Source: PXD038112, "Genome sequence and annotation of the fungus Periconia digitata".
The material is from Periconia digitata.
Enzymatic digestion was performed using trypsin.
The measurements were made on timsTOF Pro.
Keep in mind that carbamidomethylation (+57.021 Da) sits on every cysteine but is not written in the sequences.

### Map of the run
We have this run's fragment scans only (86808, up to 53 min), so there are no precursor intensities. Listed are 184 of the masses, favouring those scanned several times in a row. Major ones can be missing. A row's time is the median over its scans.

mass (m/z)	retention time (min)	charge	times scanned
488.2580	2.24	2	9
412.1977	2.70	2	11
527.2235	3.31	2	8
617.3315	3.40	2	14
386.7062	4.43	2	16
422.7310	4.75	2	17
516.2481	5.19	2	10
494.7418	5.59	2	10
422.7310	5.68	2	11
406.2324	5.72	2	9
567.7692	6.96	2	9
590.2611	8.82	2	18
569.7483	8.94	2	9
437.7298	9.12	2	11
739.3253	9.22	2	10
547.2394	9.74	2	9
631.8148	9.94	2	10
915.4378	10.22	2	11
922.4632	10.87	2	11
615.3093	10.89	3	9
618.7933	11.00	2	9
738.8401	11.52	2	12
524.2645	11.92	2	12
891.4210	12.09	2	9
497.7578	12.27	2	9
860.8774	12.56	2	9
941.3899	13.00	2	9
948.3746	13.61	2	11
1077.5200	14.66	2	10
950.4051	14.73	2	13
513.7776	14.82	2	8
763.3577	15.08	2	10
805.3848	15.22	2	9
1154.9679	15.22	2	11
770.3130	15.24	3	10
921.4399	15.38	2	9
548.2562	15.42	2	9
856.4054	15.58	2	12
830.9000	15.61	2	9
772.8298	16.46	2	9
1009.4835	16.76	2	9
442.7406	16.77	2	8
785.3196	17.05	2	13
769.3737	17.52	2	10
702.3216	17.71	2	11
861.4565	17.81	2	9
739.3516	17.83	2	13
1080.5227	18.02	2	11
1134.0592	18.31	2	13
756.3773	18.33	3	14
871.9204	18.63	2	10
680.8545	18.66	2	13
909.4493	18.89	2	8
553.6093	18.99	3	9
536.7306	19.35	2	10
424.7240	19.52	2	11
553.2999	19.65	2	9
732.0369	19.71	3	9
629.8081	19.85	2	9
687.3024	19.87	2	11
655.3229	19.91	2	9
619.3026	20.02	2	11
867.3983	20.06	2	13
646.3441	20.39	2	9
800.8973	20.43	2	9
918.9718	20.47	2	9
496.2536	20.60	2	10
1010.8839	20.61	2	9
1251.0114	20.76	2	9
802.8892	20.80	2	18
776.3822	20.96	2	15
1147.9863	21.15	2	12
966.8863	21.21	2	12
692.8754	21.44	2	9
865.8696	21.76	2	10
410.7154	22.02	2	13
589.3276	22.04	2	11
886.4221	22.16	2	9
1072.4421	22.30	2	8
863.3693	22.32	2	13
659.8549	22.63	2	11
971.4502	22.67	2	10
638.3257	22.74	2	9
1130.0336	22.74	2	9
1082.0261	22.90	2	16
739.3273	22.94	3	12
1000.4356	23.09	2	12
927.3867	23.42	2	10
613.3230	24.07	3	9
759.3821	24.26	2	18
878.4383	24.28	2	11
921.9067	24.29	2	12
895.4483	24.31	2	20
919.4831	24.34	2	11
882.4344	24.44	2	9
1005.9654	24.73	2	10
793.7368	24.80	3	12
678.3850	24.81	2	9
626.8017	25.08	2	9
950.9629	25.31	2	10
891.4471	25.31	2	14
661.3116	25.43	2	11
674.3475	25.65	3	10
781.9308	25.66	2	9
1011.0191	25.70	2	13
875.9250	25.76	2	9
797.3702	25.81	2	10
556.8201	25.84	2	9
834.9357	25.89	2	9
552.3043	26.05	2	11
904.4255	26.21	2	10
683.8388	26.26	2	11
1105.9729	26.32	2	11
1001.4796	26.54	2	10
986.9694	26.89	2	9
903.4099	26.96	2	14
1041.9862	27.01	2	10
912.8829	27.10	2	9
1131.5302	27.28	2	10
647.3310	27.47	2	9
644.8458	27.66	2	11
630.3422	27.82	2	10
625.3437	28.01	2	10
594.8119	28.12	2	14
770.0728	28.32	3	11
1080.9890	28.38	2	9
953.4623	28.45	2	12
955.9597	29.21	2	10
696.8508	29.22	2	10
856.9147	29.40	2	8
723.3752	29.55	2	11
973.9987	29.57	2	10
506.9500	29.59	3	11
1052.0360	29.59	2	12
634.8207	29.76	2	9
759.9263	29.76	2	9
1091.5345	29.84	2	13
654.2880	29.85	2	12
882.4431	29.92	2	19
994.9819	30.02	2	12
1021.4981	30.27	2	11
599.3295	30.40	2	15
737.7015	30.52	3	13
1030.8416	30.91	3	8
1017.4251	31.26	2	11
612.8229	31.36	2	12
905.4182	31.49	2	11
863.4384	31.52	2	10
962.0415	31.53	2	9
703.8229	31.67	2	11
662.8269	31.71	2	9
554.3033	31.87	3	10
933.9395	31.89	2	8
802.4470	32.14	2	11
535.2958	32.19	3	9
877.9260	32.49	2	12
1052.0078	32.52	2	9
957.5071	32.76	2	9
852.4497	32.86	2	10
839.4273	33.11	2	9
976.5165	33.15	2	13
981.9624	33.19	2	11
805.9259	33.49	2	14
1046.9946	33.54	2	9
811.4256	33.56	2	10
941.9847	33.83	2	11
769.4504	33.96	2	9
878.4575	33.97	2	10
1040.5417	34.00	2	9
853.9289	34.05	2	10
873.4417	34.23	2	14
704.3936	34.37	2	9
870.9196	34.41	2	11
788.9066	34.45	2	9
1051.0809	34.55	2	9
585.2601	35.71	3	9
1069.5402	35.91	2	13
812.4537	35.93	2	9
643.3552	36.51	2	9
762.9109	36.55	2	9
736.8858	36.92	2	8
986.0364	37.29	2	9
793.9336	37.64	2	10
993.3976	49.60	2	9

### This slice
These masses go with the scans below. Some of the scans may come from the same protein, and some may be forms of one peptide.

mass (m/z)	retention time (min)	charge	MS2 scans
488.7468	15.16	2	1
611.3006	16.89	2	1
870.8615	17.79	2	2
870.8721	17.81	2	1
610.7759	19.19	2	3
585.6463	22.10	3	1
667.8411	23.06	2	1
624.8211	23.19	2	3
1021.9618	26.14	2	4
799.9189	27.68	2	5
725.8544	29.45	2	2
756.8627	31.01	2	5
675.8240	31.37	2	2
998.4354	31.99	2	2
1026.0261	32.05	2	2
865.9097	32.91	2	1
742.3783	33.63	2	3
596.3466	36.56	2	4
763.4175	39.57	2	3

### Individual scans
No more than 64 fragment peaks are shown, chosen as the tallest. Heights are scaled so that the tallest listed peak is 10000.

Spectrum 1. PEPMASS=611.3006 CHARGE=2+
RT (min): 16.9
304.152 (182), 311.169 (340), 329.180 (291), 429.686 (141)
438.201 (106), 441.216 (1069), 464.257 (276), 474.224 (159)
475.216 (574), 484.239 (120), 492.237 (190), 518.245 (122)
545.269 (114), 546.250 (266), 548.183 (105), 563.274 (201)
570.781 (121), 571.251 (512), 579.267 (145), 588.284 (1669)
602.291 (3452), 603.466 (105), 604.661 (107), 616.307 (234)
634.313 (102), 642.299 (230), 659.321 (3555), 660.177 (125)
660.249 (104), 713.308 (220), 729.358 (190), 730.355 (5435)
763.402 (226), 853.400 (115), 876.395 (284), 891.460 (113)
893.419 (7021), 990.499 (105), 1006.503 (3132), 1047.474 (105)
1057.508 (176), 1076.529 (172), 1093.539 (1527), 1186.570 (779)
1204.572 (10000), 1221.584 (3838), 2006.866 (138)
Interpretation: QSLYAAFHER - secure, 99%
Source protein: Mitochondrial import receptor subunit TOM40 (PDIGIT_LOCUS5689, A0A9W4XPI5)
Explained peaks: b3-H2O (311.169), b3 (329.180), y3 (441.216), b4-H2O (474.224), b4-NH3 (475.216), b4 (492.237), b5-H2O (545.269), b5-NH3 (546.250), b5 (563.274), y4-NH3 (571.251), y4 (588.284), parent-H2O++ (602.291), b6-H2O (616.307), b6 (634.313), y5-NH3 (642.299), y5 (659.321), y6 (730.355), y7-NH3 (876.395), y7 (893.419), y8 (1006.503), b9 (1047.474), y9 (1093.539), parent (1221.584)

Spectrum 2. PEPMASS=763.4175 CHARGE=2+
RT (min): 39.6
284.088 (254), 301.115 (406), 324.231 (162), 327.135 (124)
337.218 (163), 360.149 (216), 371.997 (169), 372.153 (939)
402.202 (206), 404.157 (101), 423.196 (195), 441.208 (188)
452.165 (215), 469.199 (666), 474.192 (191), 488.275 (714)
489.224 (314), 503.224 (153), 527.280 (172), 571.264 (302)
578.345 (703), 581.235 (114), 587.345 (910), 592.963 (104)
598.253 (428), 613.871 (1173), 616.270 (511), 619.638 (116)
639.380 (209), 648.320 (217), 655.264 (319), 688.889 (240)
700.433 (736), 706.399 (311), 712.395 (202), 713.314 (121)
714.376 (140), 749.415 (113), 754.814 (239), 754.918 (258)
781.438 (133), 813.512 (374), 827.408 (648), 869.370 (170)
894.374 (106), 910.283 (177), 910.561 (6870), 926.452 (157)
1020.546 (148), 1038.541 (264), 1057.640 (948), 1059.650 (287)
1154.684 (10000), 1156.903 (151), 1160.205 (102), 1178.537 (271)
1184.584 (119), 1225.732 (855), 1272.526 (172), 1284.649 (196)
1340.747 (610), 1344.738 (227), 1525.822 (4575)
Interpretation: NADAPFPILVALER - secure, 99%
Source protein: Lysophospholipase (PDIGIT_LOCUS3393, A0A9W4U7A8)
Explained peaks: b3-NH3 (284.088), b3 (301.115), b4 (372.153), a5 (441.208), b5 (469.199), y4 (488.275), y5 (587.345), b6-H2O (598.253), b6 (616.270), y6 (700.433), y13++ (706.399), b7 (713.314), parent-NH3++ (754.918), y7 (813.512), y8 (910.561), b10-H2O (1020.546), b10 (1038.541), y9 (1057.640), y10 (1154.684), y11 (1225.732), y12 (1340.747), parent (1525.822)

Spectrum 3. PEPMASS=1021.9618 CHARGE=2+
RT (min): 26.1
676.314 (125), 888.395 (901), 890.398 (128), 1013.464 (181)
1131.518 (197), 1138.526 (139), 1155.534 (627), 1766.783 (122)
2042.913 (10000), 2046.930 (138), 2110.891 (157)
Interpretation: YIGTN[Deamidated]FSQGSVPDGQGCVR - uncertain, 50% / anything else - uncertain, 50%
Source protein: Lysophospholipase (PDIGIT_LOCUS3393, A0A9W4U7A8), if the peptide is right
Explained peaks: y6 (676.314), y8 (888.395), parent-NH3++ (1013.464), y11 (1131.518), b11-NH3 (1138.526), b11 (1155.534), y17 (1766.783), parent (2042.913)

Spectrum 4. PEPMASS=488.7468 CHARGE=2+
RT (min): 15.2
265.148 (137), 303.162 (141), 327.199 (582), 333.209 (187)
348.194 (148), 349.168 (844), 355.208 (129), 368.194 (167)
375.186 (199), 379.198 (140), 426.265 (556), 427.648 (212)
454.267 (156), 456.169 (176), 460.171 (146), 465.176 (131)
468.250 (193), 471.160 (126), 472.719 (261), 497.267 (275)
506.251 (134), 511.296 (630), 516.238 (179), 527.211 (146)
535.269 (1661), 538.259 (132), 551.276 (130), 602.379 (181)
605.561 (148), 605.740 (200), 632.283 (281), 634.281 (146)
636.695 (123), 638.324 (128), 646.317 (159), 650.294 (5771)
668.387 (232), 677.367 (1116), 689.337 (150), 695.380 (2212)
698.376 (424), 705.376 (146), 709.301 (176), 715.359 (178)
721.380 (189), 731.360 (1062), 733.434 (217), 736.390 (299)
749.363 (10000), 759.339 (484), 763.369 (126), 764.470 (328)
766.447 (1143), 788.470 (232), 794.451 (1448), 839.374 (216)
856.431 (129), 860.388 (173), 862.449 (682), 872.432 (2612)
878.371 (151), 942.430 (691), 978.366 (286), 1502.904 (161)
Interpretation: NLVDSVDSK - secure, 99%
Source protein: Lysophospholipase (PDIGIT_LOCUS3393, A0A9W4U7A8)
Explained peaks: b3 (327.199), y3 (349.168), y7++ (375.186), y5 (535.269), y6-H2O (632.283), y6 (650.294), y7-H2O (731.360), y7 (749.363), y8 (862.449)

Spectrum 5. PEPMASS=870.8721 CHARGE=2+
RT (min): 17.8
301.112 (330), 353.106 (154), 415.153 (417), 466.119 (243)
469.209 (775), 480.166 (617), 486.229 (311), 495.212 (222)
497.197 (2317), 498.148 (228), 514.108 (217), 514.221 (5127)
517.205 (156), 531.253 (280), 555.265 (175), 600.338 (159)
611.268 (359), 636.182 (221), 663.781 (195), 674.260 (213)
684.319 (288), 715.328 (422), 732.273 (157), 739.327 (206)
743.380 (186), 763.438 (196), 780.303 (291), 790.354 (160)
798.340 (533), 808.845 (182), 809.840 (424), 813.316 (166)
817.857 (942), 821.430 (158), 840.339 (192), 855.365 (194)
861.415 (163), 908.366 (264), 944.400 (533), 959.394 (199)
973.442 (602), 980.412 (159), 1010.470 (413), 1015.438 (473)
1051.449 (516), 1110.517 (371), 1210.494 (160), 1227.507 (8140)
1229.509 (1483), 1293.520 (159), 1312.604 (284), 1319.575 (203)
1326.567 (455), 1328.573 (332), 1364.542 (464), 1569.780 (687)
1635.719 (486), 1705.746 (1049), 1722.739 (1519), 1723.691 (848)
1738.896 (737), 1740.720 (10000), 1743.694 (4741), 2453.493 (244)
Interpretation: NGENVPDACTQCFTK - probable, 90%
Source protein: Lysophospholipase (PDIGIT_LOCUS3393, A0A9W4U7A8)
Explained peaks: b3 (301.112), b4 (415.153), a5 (486.229), b5-NH3 (497.197), b5 (514.221), y4 (555.265), b6 (611.268), y11++ (663.781), b8-NH3 (780.303), y7 (944.400), y8 (1015.438), y10-NH3 (1210.494), y10 (1227.507), y11 (1326.567), parent (1740.720)

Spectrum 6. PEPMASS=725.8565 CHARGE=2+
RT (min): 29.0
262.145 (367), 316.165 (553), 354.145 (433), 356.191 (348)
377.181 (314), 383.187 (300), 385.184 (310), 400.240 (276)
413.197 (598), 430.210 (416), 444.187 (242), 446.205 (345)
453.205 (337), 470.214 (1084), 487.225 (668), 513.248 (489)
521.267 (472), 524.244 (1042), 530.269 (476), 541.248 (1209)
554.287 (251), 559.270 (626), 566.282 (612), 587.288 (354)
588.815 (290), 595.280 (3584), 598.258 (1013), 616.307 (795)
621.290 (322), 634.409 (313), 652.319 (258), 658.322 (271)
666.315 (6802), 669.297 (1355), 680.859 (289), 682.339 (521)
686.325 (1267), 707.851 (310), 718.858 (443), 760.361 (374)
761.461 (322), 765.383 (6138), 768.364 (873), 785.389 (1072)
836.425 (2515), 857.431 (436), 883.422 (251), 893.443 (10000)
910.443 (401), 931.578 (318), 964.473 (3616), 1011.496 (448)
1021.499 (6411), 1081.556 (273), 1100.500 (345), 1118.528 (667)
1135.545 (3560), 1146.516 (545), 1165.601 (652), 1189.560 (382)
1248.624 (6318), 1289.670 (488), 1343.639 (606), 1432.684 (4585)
Interpretation: AMLNGAGAVAAFDSR - secure, 99%
Source protein: Lysophospholipase (PDIGIT_LOCUS3393, A0A9W4U7A8)
Explained peaks: y2 (262.145), b3 (316.165), int(LNGA) (356.191), y3 (377.181), b4 (430.210), b5 (487.225), y4 (524.244), b6-NH3 (541.248), y12-H2O++ (559.270), y5 (595.280), b7-NH3 (598.258), y13-NH3++ (616.307), y6 (666.315), b8-NH3 (669.297), b8 (686.325), y7 (765.383), b9-NH3 (768.364), b9 (785.389), y8 (836.425), y9 (893.443), b11-NH3 (910.443), y10 (964.473), y11 (1021.499), y12-NH3 (1118.528), y12 (1135.545), b13 (1189.560), y13 (1248.624)

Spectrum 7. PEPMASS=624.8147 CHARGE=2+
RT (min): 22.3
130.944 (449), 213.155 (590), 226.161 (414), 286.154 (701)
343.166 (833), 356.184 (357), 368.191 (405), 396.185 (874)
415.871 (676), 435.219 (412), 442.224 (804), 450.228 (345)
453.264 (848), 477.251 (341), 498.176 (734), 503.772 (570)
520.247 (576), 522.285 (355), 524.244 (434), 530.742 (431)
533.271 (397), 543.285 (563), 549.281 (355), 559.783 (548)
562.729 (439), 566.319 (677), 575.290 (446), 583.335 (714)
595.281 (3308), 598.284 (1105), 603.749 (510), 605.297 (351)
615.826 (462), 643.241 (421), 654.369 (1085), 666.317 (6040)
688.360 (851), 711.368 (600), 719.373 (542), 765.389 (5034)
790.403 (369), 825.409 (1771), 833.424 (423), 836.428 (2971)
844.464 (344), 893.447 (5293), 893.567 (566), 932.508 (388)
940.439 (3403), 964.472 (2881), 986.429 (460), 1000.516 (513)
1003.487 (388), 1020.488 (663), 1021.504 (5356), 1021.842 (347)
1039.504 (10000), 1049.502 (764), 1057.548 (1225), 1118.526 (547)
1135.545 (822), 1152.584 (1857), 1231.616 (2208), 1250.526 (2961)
Relative to scan 6, this peptide measures about 202.08 Da lighter. Shared peaks include scan 6's y5, y6, y7, y8, y9, y10, y11 and y12.
Interpretation: LNGAGAVAAFDSR - secure, 99%
Source protein: Lysophospholipase (PDIGIT_LOCUS3393, A0A9W4U7A8)
Explained peaks: b5-NH3 (396.185), y4 (524.244), y5 (595.281), y6 (666.317), y7 (765.389), y8 (836.428), y9 (893.447), y10 (964.472), y11-H2O (1003.487), y11 (1021.504), y12-NH3 (1118.526), y12 (1135.545)

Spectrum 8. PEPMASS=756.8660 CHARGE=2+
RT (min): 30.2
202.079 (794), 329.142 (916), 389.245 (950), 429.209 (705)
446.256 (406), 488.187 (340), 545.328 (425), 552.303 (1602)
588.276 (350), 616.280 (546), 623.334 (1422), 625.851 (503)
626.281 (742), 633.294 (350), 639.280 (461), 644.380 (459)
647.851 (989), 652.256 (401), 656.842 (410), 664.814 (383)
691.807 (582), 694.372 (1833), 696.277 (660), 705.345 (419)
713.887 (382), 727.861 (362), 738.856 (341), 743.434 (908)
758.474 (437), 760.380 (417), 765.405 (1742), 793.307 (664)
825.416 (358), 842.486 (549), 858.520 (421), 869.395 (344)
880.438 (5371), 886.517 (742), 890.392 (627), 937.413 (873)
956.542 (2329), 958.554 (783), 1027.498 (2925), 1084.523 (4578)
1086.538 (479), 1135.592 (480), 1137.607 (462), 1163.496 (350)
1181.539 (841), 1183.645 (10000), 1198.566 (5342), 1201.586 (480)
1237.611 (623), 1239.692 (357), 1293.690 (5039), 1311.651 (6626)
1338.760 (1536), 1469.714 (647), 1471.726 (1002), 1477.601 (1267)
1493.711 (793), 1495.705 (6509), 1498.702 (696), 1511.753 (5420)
Interpretation: SNINGFDAAAYIEK - secure, 99%
Source protein: Lysophospholipase (PDIGIT_LOCUS3393, A0A9W4U7A8)
Explained peaks: b2 (202.079), int(DAAA) (329.142), y3 (389.245), b4 (429.209), y4 (552.303), b6-NH3 (616.280), y5 (623.334), b6 (633.294), y6 (694.372), y7 (765.405), y8 (880.438), b9 (890.392), y9 (1027.498), y10 (1084.523), y11-NH3 (1181.539), y11 (1198.566), y12 (1311.651)

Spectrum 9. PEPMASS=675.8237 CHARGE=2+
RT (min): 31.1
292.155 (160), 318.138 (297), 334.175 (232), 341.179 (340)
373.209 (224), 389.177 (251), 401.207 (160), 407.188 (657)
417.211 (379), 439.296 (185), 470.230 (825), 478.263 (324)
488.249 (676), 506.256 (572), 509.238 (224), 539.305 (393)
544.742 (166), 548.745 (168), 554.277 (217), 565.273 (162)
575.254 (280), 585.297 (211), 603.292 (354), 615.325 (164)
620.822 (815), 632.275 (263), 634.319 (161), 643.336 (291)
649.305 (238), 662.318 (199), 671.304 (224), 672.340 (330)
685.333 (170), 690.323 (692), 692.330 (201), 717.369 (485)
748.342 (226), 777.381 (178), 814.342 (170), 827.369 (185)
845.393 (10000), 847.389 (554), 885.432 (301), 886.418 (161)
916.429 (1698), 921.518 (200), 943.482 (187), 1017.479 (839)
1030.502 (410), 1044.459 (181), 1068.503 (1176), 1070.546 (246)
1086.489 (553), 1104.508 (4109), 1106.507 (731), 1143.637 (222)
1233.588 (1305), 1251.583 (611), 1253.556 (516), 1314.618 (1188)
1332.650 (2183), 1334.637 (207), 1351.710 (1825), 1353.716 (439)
Interpretation: VFSTAPMFQVSH - secure, 99%
Source protein: Mitochondrial import receptor subunit TOM40 (PDIGIT_LOCUS5689, A0A9W4XPI5)
Explained peaks: b3 (334.175), int(FSTA) (407.188), b4-H2O (417.211), y4 (470.230), a5 (478.263), b5-H2O (488.249), b5 (506.256), y9++ (509.238), b6-H2O (585.297), int(PMFQV) (603.292), int(PMFQVS) (690.323), y6 (748.342), y7 (845.393), y8 (916.429), y9 (1017.479), y10-H2O (1086.489), y10 (1104.508), y11 (1251.583)

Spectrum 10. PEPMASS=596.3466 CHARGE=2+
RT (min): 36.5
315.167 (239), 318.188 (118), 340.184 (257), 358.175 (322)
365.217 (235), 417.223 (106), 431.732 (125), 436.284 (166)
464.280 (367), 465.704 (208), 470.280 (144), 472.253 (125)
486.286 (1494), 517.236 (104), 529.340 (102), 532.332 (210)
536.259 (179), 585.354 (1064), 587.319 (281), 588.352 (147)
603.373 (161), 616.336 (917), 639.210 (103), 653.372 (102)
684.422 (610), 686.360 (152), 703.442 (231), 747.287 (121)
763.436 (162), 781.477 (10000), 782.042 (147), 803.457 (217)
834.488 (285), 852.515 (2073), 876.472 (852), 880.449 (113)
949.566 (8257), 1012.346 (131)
Interpretation: [Acetyl]-SIPAPVVPLEK - secure, 99%
Source protein: Mitochondrial import receptor subunit TOM40 (PDIGIT_LOCUS5689, A0A9W4XPI5)
Explained peaks: b3 (340.184), int(PAPV) (365.217), int(PAPVV) (464.280), y4 (486.286), y5 (585.354), y6 (684.422), y7 (781.477), b8 (803.457), y8-H2O (834.488), y8 (852.515), y9 (949.566)

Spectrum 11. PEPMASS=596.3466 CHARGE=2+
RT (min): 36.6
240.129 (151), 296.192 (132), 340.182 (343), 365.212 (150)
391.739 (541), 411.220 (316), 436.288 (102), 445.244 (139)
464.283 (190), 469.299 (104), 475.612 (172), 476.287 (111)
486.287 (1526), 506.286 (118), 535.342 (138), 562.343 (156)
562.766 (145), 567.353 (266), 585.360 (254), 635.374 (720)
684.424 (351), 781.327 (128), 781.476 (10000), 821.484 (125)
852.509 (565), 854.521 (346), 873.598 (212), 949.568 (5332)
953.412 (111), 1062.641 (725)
The same precursor as scan 10 and at about the same time. The peaks in common include that scan's b3, y4, y5, y6, y7, y8 and y9.
Interpretation: [Acetyl]-SIPAPVVPLEK - secure, 99%
Source protein: Mitochondrial import receptor subunit TOM40 (PDIGIT_LOCUS5689, A0A9W4XPI5)
Explained peaks: int(PVV) (296.192), b3 (340.182), int(PAPV) (365.212), b4 (411.220), int(PAPVV) (464.283), y4 (486.287), y5-H2O (567.353), y5 (585.360), int(PVVPLE) (635.374), y6 (684.424), y7 (781.476), y8 (852.509), y9 (949.568), y10 (1062.641)

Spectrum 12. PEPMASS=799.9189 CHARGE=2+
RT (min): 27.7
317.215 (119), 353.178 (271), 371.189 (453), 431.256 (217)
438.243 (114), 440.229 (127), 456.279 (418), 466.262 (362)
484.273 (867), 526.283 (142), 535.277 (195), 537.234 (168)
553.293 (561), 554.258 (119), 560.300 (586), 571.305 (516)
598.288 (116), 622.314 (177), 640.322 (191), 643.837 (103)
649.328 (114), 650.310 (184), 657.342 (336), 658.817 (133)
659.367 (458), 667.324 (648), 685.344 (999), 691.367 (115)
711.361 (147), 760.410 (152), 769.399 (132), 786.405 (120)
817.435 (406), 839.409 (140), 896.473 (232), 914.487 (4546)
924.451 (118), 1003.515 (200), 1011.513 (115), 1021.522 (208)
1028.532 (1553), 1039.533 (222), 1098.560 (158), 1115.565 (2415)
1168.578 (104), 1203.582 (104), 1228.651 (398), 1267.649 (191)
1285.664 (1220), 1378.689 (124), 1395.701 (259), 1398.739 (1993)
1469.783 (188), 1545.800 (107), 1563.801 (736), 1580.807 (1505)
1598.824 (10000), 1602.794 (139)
Interpretation: EALGLSNPGTVENIGK - secure, 99%
Source protein: Mitochondrial import receptor subunit TOM40 (PDIGIT_LOCUS5689, A0A9W4XPI5)
Explained peaks: y3 (317.215), b4-H2O (353.178), b4 (371.189), y4 (431.256), a5 (456.279), b5-H2O (466.262), b5 (484.273), b6-H2O (553.293), y5 (560.300), b6 (571.305), y6 (659.367), b7 (685.344), y14-NH3++ (691.367), y7 (760.410), y8 (817.435), y9-H2O (896.473), y9 (914.487), y10-NH3 (1011.513), b11-H2O (1021.522), y10 (1028.532), b11 (1039.533), y11 (1115.565), b12 (1168.578), y12 (1228.651), y13-H2O (1267.649), y13 (1285.664), b14-NH3 (1378.689), b14 (1395.701), y14 (1398.739), y15 (1469.783), parent (1598.824)

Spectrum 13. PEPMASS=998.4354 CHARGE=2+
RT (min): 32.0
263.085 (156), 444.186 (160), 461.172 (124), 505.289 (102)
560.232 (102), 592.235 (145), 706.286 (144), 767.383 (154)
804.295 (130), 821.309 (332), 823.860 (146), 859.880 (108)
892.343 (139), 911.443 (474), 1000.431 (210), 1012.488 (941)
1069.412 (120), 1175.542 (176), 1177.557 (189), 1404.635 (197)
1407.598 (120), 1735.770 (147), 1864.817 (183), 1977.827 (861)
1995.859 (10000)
Interpretation: MMSIENDYTGSDFSASLK - secure, 99%
Source protein: Mitochondrial import receptor subunit TOM40 (PDIGIT_LOCUS5689, A0A9W4XPI5)
Explained peaks: b2 (263.085), y5 (505.289), b5 (592.235), b6 (706.286), y7 (767.383), b7-NH3 (804.295), b7 (821.309), y15++ (823.860), y9 (911.443), y10 (1012.488), y11 (1175.542), y13 (1404.635), y17 (1864.817), parent (1995.859)

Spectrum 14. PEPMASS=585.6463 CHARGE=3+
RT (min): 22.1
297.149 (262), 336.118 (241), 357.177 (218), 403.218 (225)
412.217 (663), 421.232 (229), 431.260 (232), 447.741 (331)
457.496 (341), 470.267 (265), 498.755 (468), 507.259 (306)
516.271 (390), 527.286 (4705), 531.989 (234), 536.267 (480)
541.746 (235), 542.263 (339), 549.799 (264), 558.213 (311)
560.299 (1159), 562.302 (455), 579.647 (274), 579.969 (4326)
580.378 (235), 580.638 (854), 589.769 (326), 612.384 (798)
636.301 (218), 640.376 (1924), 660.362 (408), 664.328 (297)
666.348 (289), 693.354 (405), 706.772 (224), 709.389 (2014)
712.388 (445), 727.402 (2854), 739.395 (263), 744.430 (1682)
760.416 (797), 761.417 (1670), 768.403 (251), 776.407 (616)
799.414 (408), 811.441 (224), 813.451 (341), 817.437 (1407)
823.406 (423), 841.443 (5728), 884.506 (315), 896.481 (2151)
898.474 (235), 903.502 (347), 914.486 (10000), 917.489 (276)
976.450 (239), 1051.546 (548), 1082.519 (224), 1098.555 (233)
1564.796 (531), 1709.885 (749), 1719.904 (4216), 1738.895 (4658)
Relative to scan 12, this peptide measures about 156.09 Da heavier. The peaks in common include scan 12's y4, y5, y7, y8 and y9. Moved by the same mass: that scan's b4 to 527.286 (b5 here), b5 to 640.376 (b6 here), b6 to 727.402 (b7 here), b7 to 841.443 (b8 here).
Interpretation: REALGLSNPGTVENIGK - secure, 99%
Source protein: Mitochondrial import receptor subunit TOM40 (PDIGIT_LOCUS5689, A0A9W4XPI5)
Explained peaks: int(ENI) (357.177), b8-H2O++ (412.217), b8++ (421.232), y4 (431.260), b4 (470.267), b5 (527.286), y5 (560.299), parent-H2O+++ (579.647), parent-NH3+++ (579.969), b6 (640.376), b7-H2O (709.389), b7 (727.402), y7 (760.416), b15++ (776.407), y8-H2O (799.414), a8 (813.451), y8 (817.437), b8 (841.443), y9-H2O (896.481), y9 (914.486), y11-NH3 (1098.555)

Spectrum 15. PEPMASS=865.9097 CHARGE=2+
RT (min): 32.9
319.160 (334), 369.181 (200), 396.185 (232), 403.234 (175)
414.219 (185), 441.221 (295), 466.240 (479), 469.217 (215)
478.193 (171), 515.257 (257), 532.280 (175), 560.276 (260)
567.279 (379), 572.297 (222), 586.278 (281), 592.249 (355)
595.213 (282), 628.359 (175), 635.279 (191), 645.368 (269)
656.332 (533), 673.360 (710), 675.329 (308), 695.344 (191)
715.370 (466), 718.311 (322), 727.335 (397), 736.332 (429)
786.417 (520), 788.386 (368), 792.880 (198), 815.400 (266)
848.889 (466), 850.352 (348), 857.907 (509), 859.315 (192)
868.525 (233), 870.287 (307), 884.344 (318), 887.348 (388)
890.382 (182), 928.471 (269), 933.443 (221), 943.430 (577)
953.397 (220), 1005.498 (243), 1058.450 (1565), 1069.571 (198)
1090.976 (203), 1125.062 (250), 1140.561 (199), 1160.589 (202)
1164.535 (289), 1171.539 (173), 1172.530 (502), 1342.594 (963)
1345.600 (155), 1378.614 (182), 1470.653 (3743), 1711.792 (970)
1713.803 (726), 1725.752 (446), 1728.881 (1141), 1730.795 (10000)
Interpretation: FLQGNIDNDFTFSGR - secure, 99%
Source protein: Mitochondrial import receptor subunit TOM40 (PDIGIT_LOCUS5689, A0A9W4XPI5)
Explained peaks: y4 (466.240), int(NDFT) (478.193), b5 (560.276), y5 (567.279), y10++ (586.278), a6 (645.368), b6-NH3 (656.332), b6 (673.360), y13-NH3++ (727.335), b7 (788.386), y8 (943.430), y9 (1058.450), b10 (1164.535), y10 (1171.539), y12 (1342.594), y13 (1470.653), parent (1730.795)

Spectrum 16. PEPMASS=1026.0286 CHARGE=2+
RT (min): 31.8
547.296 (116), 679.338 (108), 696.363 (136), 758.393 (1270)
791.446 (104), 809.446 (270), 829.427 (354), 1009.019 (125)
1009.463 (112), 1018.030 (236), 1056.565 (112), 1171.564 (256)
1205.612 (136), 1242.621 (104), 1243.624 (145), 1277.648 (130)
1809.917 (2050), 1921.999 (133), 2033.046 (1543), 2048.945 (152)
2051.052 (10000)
Interpretation: QLPQQTIADNIAPNGPFAR - probable, 90%
Source protein: Mitochondrial import receptor subunit TOM40 (PDIGIT_LOCUS5689, A0A9W4XPI5)
Explained peaks: y5 (547.296), b6-NH3 (679.338), b6 (696.363), y7 (758.393), b7-H2O (791.446), b7 (809.446), y8 (829.427), y10 (1056.565), b11-NH3 (1205.612), y12 (1242.621), y12 isotope (1243.624), y17 (1809.917), parent (2051.052)

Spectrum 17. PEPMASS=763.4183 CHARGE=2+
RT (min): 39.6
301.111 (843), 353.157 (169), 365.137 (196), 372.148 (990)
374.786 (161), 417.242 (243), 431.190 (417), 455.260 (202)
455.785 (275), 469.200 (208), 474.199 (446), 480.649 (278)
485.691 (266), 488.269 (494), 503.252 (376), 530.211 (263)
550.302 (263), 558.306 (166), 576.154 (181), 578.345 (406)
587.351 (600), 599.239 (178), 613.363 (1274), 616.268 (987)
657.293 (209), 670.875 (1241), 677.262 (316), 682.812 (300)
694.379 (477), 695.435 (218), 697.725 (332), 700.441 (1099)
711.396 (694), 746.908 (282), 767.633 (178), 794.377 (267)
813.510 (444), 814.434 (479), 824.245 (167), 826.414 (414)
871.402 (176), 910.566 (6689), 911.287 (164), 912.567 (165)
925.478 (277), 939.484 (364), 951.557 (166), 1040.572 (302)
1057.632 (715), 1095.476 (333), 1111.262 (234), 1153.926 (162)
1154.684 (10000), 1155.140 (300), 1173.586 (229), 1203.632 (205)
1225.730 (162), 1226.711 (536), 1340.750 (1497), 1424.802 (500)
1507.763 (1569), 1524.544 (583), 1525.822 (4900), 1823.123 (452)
Same precursor as scan 2 and at about the same time. The peaks in common include scan 2's b6, y5, y7, y8, y9, y10, y11 and y12.
Interpretation: NADAPFPILVALER - secure, 99%
Source protein: Lysophospholipase (PDIGIT_LOCUS3393, A0A9W4U7A8)
Explained peaks: b3 (301.111), b4 (372.148), y3 (417.242), int(DAPF) (431.190), int(PFPI) (455.260), y8++ (455.785), b5 (469.200), y5 (587.351), b6-NH3 (599.239), y11++ (613.363), b6 (616.268), y12++ (670.875), y7 (813.510), y8 (910.566), b9 (939.484), y9 (1057.632), y10 (1154.684), y11 (1225.730), y12 (1340.750), parent (1525.822)

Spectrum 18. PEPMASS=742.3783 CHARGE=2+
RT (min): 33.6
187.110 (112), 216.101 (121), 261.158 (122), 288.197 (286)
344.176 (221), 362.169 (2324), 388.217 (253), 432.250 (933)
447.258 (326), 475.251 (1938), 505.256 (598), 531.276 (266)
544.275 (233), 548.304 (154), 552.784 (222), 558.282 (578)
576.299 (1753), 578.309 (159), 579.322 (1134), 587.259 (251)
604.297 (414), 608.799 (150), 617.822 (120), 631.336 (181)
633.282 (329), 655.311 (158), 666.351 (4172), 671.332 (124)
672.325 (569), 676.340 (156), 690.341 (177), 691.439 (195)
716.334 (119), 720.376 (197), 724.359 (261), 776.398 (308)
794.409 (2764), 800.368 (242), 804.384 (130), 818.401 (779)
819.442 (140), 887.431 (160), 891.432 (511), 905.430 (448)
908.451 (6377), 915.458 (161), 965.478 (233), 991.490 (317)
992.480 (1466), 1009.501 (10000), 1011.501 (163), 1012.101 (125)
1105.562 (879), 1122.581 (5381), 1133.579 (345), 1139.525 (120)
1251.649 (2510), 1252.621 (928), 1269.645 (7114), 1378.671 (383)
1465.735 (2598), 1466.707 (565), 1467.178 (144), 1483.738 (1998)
Interpretation: DVFLTNQSFSGLR - secure, 99%
Source protein: Mitochondrial import receptor subunit TOM40 (PDIGIT_LOCUS5689, A0A9W4XPI5)
Explained peaks: int(FL) (261.158), y2 (288.197), b3 (362.169), y4 (432.250), a4 (447.258), b4 (475.251), y9++ (505.256), a5 (548.304), y10-H2O++ (552.784), b5-H2O (558.282), b5 (576.299), y5 (579.322), y6 (666.351), b6-H2O (672.325), b6 (690.341), y7-H2O (776.398), y7 (794.409), b7 (818.401), y8-NH3 (891.432), b8 (905.430), y8 (908.451), y9-H2O (991.490), y9-NH3 (992.480), y9 (1009.501), y10-NH3 (1105.562), y10 (1122.581), b10 (1139.525), y11-H2O (1251.649), y11-NH3 (1252.621), y11 (1269.645), parent (1483.738)

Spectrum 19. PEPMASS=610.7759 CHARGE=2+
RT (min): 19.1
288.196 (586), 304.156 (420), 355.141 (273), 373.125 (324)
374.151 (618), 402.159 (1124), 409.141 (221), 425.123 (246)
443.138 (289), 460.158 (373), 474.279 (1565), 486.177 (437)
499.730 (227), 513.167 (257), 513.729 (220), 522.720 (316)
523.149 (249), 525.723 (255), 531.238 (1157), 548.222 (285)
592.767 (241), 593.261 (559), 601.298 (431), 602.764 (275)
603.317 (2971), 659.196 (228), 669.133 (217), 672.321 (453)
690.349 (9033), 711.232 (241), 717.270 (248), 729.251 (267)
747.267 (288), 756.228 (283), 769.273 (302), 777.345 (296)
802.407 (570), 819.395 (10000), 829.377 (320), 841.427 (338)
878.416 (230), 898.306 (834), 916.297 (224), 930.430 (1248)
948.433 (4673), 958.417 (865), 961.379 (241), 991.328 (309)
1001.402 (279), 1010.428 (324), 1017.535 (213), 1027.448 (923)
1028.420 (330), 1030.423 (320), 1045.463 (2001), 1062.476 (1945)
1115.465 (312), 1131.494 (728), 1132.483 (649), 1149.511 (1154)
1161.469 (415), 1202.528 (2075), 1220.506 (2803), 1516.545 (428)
Interpretation: ASNEESEWLR - secure, 99%
Source protein: Lysophospholipase (PDIGIT_LOCUS3393, A0A9W4U7A8)
Explained peaks: y2 (288.196), b4 (402.159), y3 (474.279), y4 (603.317), y5 (690.349), b7-H2O (729.251), b7 (747.267), y6 (819.395), y7-H2O (930.430), y7 (948.433), b9-H2O (1028.420), y8-NH3 (1045.463), y8 (1062.476), y9-H2O (1131.494), y9-NH3 (1132.483), y9 (1149.511)

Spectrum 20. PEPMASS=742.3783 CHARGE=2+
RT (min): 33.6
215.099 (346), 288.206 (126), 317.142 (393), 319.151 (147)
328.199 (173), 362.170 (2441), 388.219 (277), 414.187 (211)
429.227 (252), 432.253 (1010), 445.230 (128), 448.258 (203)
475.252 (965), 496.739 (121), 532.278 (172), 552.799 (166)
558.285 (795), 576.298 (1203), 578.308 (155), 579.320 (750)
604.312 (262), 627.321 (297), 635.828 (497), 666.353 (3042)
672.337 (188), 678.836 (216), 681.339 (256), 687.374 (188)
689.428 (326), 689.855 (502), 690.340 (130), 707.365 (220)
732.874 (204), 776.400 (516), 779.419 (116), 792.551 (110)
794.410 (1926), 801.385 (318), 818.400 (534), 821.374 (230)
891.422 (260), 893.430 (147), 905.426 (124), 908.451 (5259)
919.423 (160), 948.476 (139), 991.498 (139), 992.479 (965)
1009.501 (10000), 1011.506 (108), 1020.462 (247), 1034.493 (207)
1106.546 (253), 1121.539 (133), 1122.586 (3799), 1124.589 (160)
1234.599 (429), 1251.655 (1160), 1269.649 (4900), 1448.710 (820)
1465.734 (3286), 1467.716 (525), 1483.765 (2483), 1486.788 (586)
Same precursor as scan 18 and at about the same time. Shared peaks include that scan's y4, y5, y6, y7, y8, y9, y10 and y11.
Interpretation: DVFLTNQSFSGLR - secure, 99%
Source protein: Mitochondrial import receptor subunit TOM40 (PDIGIT_LOCUS5689, A0A9W4XPI5)
Explained peaks: b2 (215.099), y3-NH3 (328.199), b3 (362.170), y4 (432.253), b4 (475.252), y9-NH3++ (496.739), b5-H2O (558.285), b5 (576.298), y5 (579.320), y6 (666.353), b6-H2O (672.337), b6 (690.340), y7-H2O (776.400), y7 (794.410), b7 (818.400), y8-NH3 (891.422), b8 (905.426), y8 (908.451), y9-NH3 (992.479), y9 (1009.501), b9-H2O (1034.493), y10 (1122.586), y11 (1269.649)

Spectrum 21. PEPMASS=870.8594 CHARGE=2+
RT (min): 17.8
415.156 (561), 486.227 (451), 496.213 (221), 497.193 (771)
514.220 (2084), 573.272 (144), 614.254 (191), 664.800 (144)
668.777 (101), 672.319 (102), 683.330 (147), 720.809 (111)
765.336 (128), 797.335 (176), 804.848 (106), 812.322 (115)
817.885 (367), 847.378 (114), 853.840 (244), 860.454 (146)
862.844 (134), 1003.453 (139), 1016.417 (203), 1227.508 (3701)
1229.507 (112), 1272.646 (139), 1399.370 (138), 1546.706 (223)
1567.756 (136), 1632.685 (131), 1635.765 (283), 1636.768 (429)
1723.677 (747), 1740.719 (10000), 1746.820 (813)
The same precursor as scan 5 and at about the same time. The peaks in common include that scan's b4, b5 and y10.
Interpretation: NGENVPDACTQCFTK - probable, 90%
Source protein: Lysophospholipase (PDIGIT_LOCUS3393, A0A9W4U7A8)
Explained peaks: b4 (415.156), a5 (486.227), b5-H2O (496.213), b5-NH3 (497.193), b5 (514.220), y10++ (614.254), y12++ (720.809), b8 (797.335), y10 (1227.508), parent (1740.719)

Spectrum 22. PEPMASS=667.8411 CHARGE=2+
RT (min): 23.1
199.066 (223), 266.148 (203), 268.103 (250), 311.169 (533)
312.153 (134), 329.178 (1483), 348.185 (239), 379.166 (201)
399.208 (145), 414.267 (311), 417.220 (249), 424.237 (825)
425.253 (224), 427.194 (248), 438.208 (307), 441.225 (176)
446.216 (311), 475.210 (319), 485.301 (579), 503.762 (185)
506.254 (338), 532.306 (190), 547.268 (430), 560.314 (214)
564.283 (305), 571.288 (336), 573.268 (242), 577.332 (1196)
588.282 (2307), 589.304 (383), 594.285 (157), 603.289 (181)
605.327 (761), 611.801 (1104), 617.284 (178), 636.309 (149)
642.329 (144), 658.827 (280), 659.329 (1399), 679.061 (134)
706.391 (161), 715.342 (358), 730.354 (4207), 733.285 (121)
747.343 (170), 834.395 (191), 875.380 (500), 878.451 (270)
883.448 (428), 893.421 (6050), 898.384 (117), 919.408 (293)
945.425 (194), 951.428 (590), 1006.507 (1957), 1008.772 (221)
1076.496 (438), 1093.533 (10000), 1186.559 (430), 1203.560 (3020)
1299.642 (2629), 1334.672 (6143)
Against scan 1, the neutral mass is about 113.08 Da heavier. The peaks in common include that scan's y3, y4, y5, y6, y7, y8 and y9. Moved by the same mass: scan 1's b4 to 605.327 (b5 here).
Interpretation: LQSLYAAFHER - secure, 99%
Source protein: Mitochondrial import receptor subunit TOM40 (PDIGIT_LOCUS5689, A0A9W4XPI5)
Explained peaks: b3-H2O (311.169), b3-NH3 (312.153), b3 (329.178), y7-H2O++ (438.208), y3 (441.225), y8++ (503.762), y9++ (547.268), a5 (577.332), y4 (588.282), b5 (605.327), parent-H2O++ (658.827), y5 (659.329), y6 (730.354), y7 (893.421), y8 (1006.507), y9-NH3 (1076.496), y9 (1093.533), y10-H2O (1203.560), parent (1334.672)

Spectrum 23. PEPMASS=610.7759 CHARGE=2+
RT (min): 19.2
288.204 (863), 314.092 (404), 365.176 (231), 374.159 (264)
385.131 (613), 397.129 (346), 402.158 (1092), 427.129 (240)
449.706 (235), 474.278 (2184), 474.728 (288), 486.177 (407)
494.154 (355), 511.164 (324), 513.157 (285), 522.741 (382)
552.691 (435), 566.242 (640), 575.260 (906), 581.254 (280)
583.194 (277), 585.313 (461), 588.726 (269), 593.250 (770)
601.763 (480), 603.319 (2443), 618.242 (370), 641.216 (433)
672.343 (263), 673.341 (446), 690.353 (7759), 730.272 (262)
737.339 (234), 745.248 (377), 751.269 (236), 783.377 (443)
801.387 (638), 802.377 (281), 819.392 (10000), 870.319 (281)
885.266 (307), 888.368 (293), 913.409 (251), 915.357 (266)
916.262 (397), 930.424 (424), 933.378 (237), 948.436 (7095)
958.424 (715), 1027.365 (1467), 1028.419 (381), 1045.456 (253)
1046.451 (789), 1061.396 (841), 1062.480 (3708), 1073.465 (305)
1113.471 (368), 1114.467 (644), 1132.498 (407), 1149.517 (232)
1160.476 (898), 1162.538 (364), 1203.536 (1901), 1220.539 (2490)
The same precursor as scan 19 and at about the same time. Shared peaks include scan 19's y2, y3, y4, y5, y6, y7, y8 and y9.
Interpretation: ASNEESEWLR - secure, 99%
Source protein: Lysophospholipase (PDIGIT_LOCUS3393, A0A9W4U7A8)
Explained peaks: y2 (288.204), b4-NH3 (385.131), b4 (402.158), y3 (474.278), y7++ (474.728), y8-H2O++ (522.741), y9++ (575.260), y4-H2O (585.313), y4 (603.319), b6 (618.242), y5-H2O (672.343), y5-NH3 (673.341), y5 (690.353), y6-H2O (801.387), y6-NH3 (802.377), y6 (819.392), b8-H2O (915.357), y7-H2O (930.424), y7 (948.436), b9-H2O (1028.419), y8-NH3 (1045.456), b9 (1046.451), y8 (1062.480), y9-NH3 (1132.498), y9 (1149.517)

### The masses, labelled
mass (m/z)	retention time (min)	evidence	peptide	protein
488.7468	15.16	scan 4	NLVDSVDSK	Lysophospholipase (A0A9W4U7A8)
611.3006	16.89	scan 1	QSLYAAFHER	Mitochondrial import receptor subunit TOM40 (A0A9W4XPI5)
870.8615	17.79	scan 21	NGENVPDACTQCFTK	Lysophospholipase (A0A9W4U7A8)
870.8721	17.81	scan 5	NGENVPDACTQCFTK	Lysophospholipase (A0A9W4U7A8)
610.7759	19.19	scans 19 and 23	ASNEESEWLR	Lysophospholipase (A0A9W4U7A8)
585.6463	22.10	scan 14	REALGLSNPGTVENIGK	Mitochondrial import receptor subunit TOM40 (A0A9W4XPI5)
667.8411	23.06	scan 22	LQSLYAAFHER	Mitochondrial import receptor subunit TOM40 (A0A9W4XPI5)
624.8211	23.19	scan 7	LNGAGAVAAFDSR	Lysophospholipase (A0A9W4U7A8)
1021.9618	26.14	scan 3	YIGTN[Deamidated]FSQGSVPDGQGCVR (uncertain)	Lysophospholipase (A0A9W4U7A8), if the peptide is right
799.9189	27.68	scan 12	EALGLSNPGTVENIGK	Mitochondrial import receptor subunit TOM40 (A0A9W4XPI5)
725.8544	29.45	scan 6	AMLNGAGAVAAFDSR	Lysophospholipase (A0A9W4U7A8)
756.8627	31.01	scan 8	SNINGFDAAAYIEK	Lysophospholipase (A0A9W4U7A8)
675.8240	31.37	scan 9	VFSTAPMFQVSH	Mitochondrial import receptor subunit TOM40 (A0A9W4XPI5)
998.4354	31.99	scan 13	MMSIENDYTGSDFSASLK	Mitochondrial import receptor subunit TOM40 (A0A9W4XPI5)
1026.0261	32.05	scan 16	QLPQQTIADNIAPNGPFAR	Mitochondrial import receptor subunit TOM40 (A0A9W4XPI5)
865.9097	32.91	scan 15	FLQGNIDNDFTFSGR	Mitochondrial import receptor subunit TOM40 (A0A9W4XPI5)
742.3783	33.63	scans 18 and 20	DVFLTNQSFSGLR	Mitochondrial import receptor subunit TOM40 (A0A9W4XPI5)
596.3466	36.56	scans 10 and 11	[Acetyl]-SIPAPVVPLEK	Mitochondrial import receptor subunit TOM40 (A0A9W4XPI5)
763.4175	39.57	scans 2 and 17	NADAPFPILVALER	Lysophospholipase (A0A9W4U7A8)

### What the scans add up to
- Scans 1, 9, 10, 11, 12, 13, 14, 15, 16, 18, 20 and 22: 10 peptides of Mitochondrial import receptor subunit TOM40 (PDIGIT_LOCUS5689, A0A9W4XPI5). These scans cover residues 2-12, 14-60, 65-77, 83-94, 118-132 and 155-172 of its 370 residues.
- Scans 2, 4, 5, 6, 7, 8, 17, 19, 21 and 23: 7 peptides of Lysophospholipase (PDIGIT_LOCUS3393, A0A9W4U7A8). These scans cover residues 69-78, 95-108, 130-144, 224-232, 278-291 and 592-606 of its 660 residues. Scan 3 may belong here too.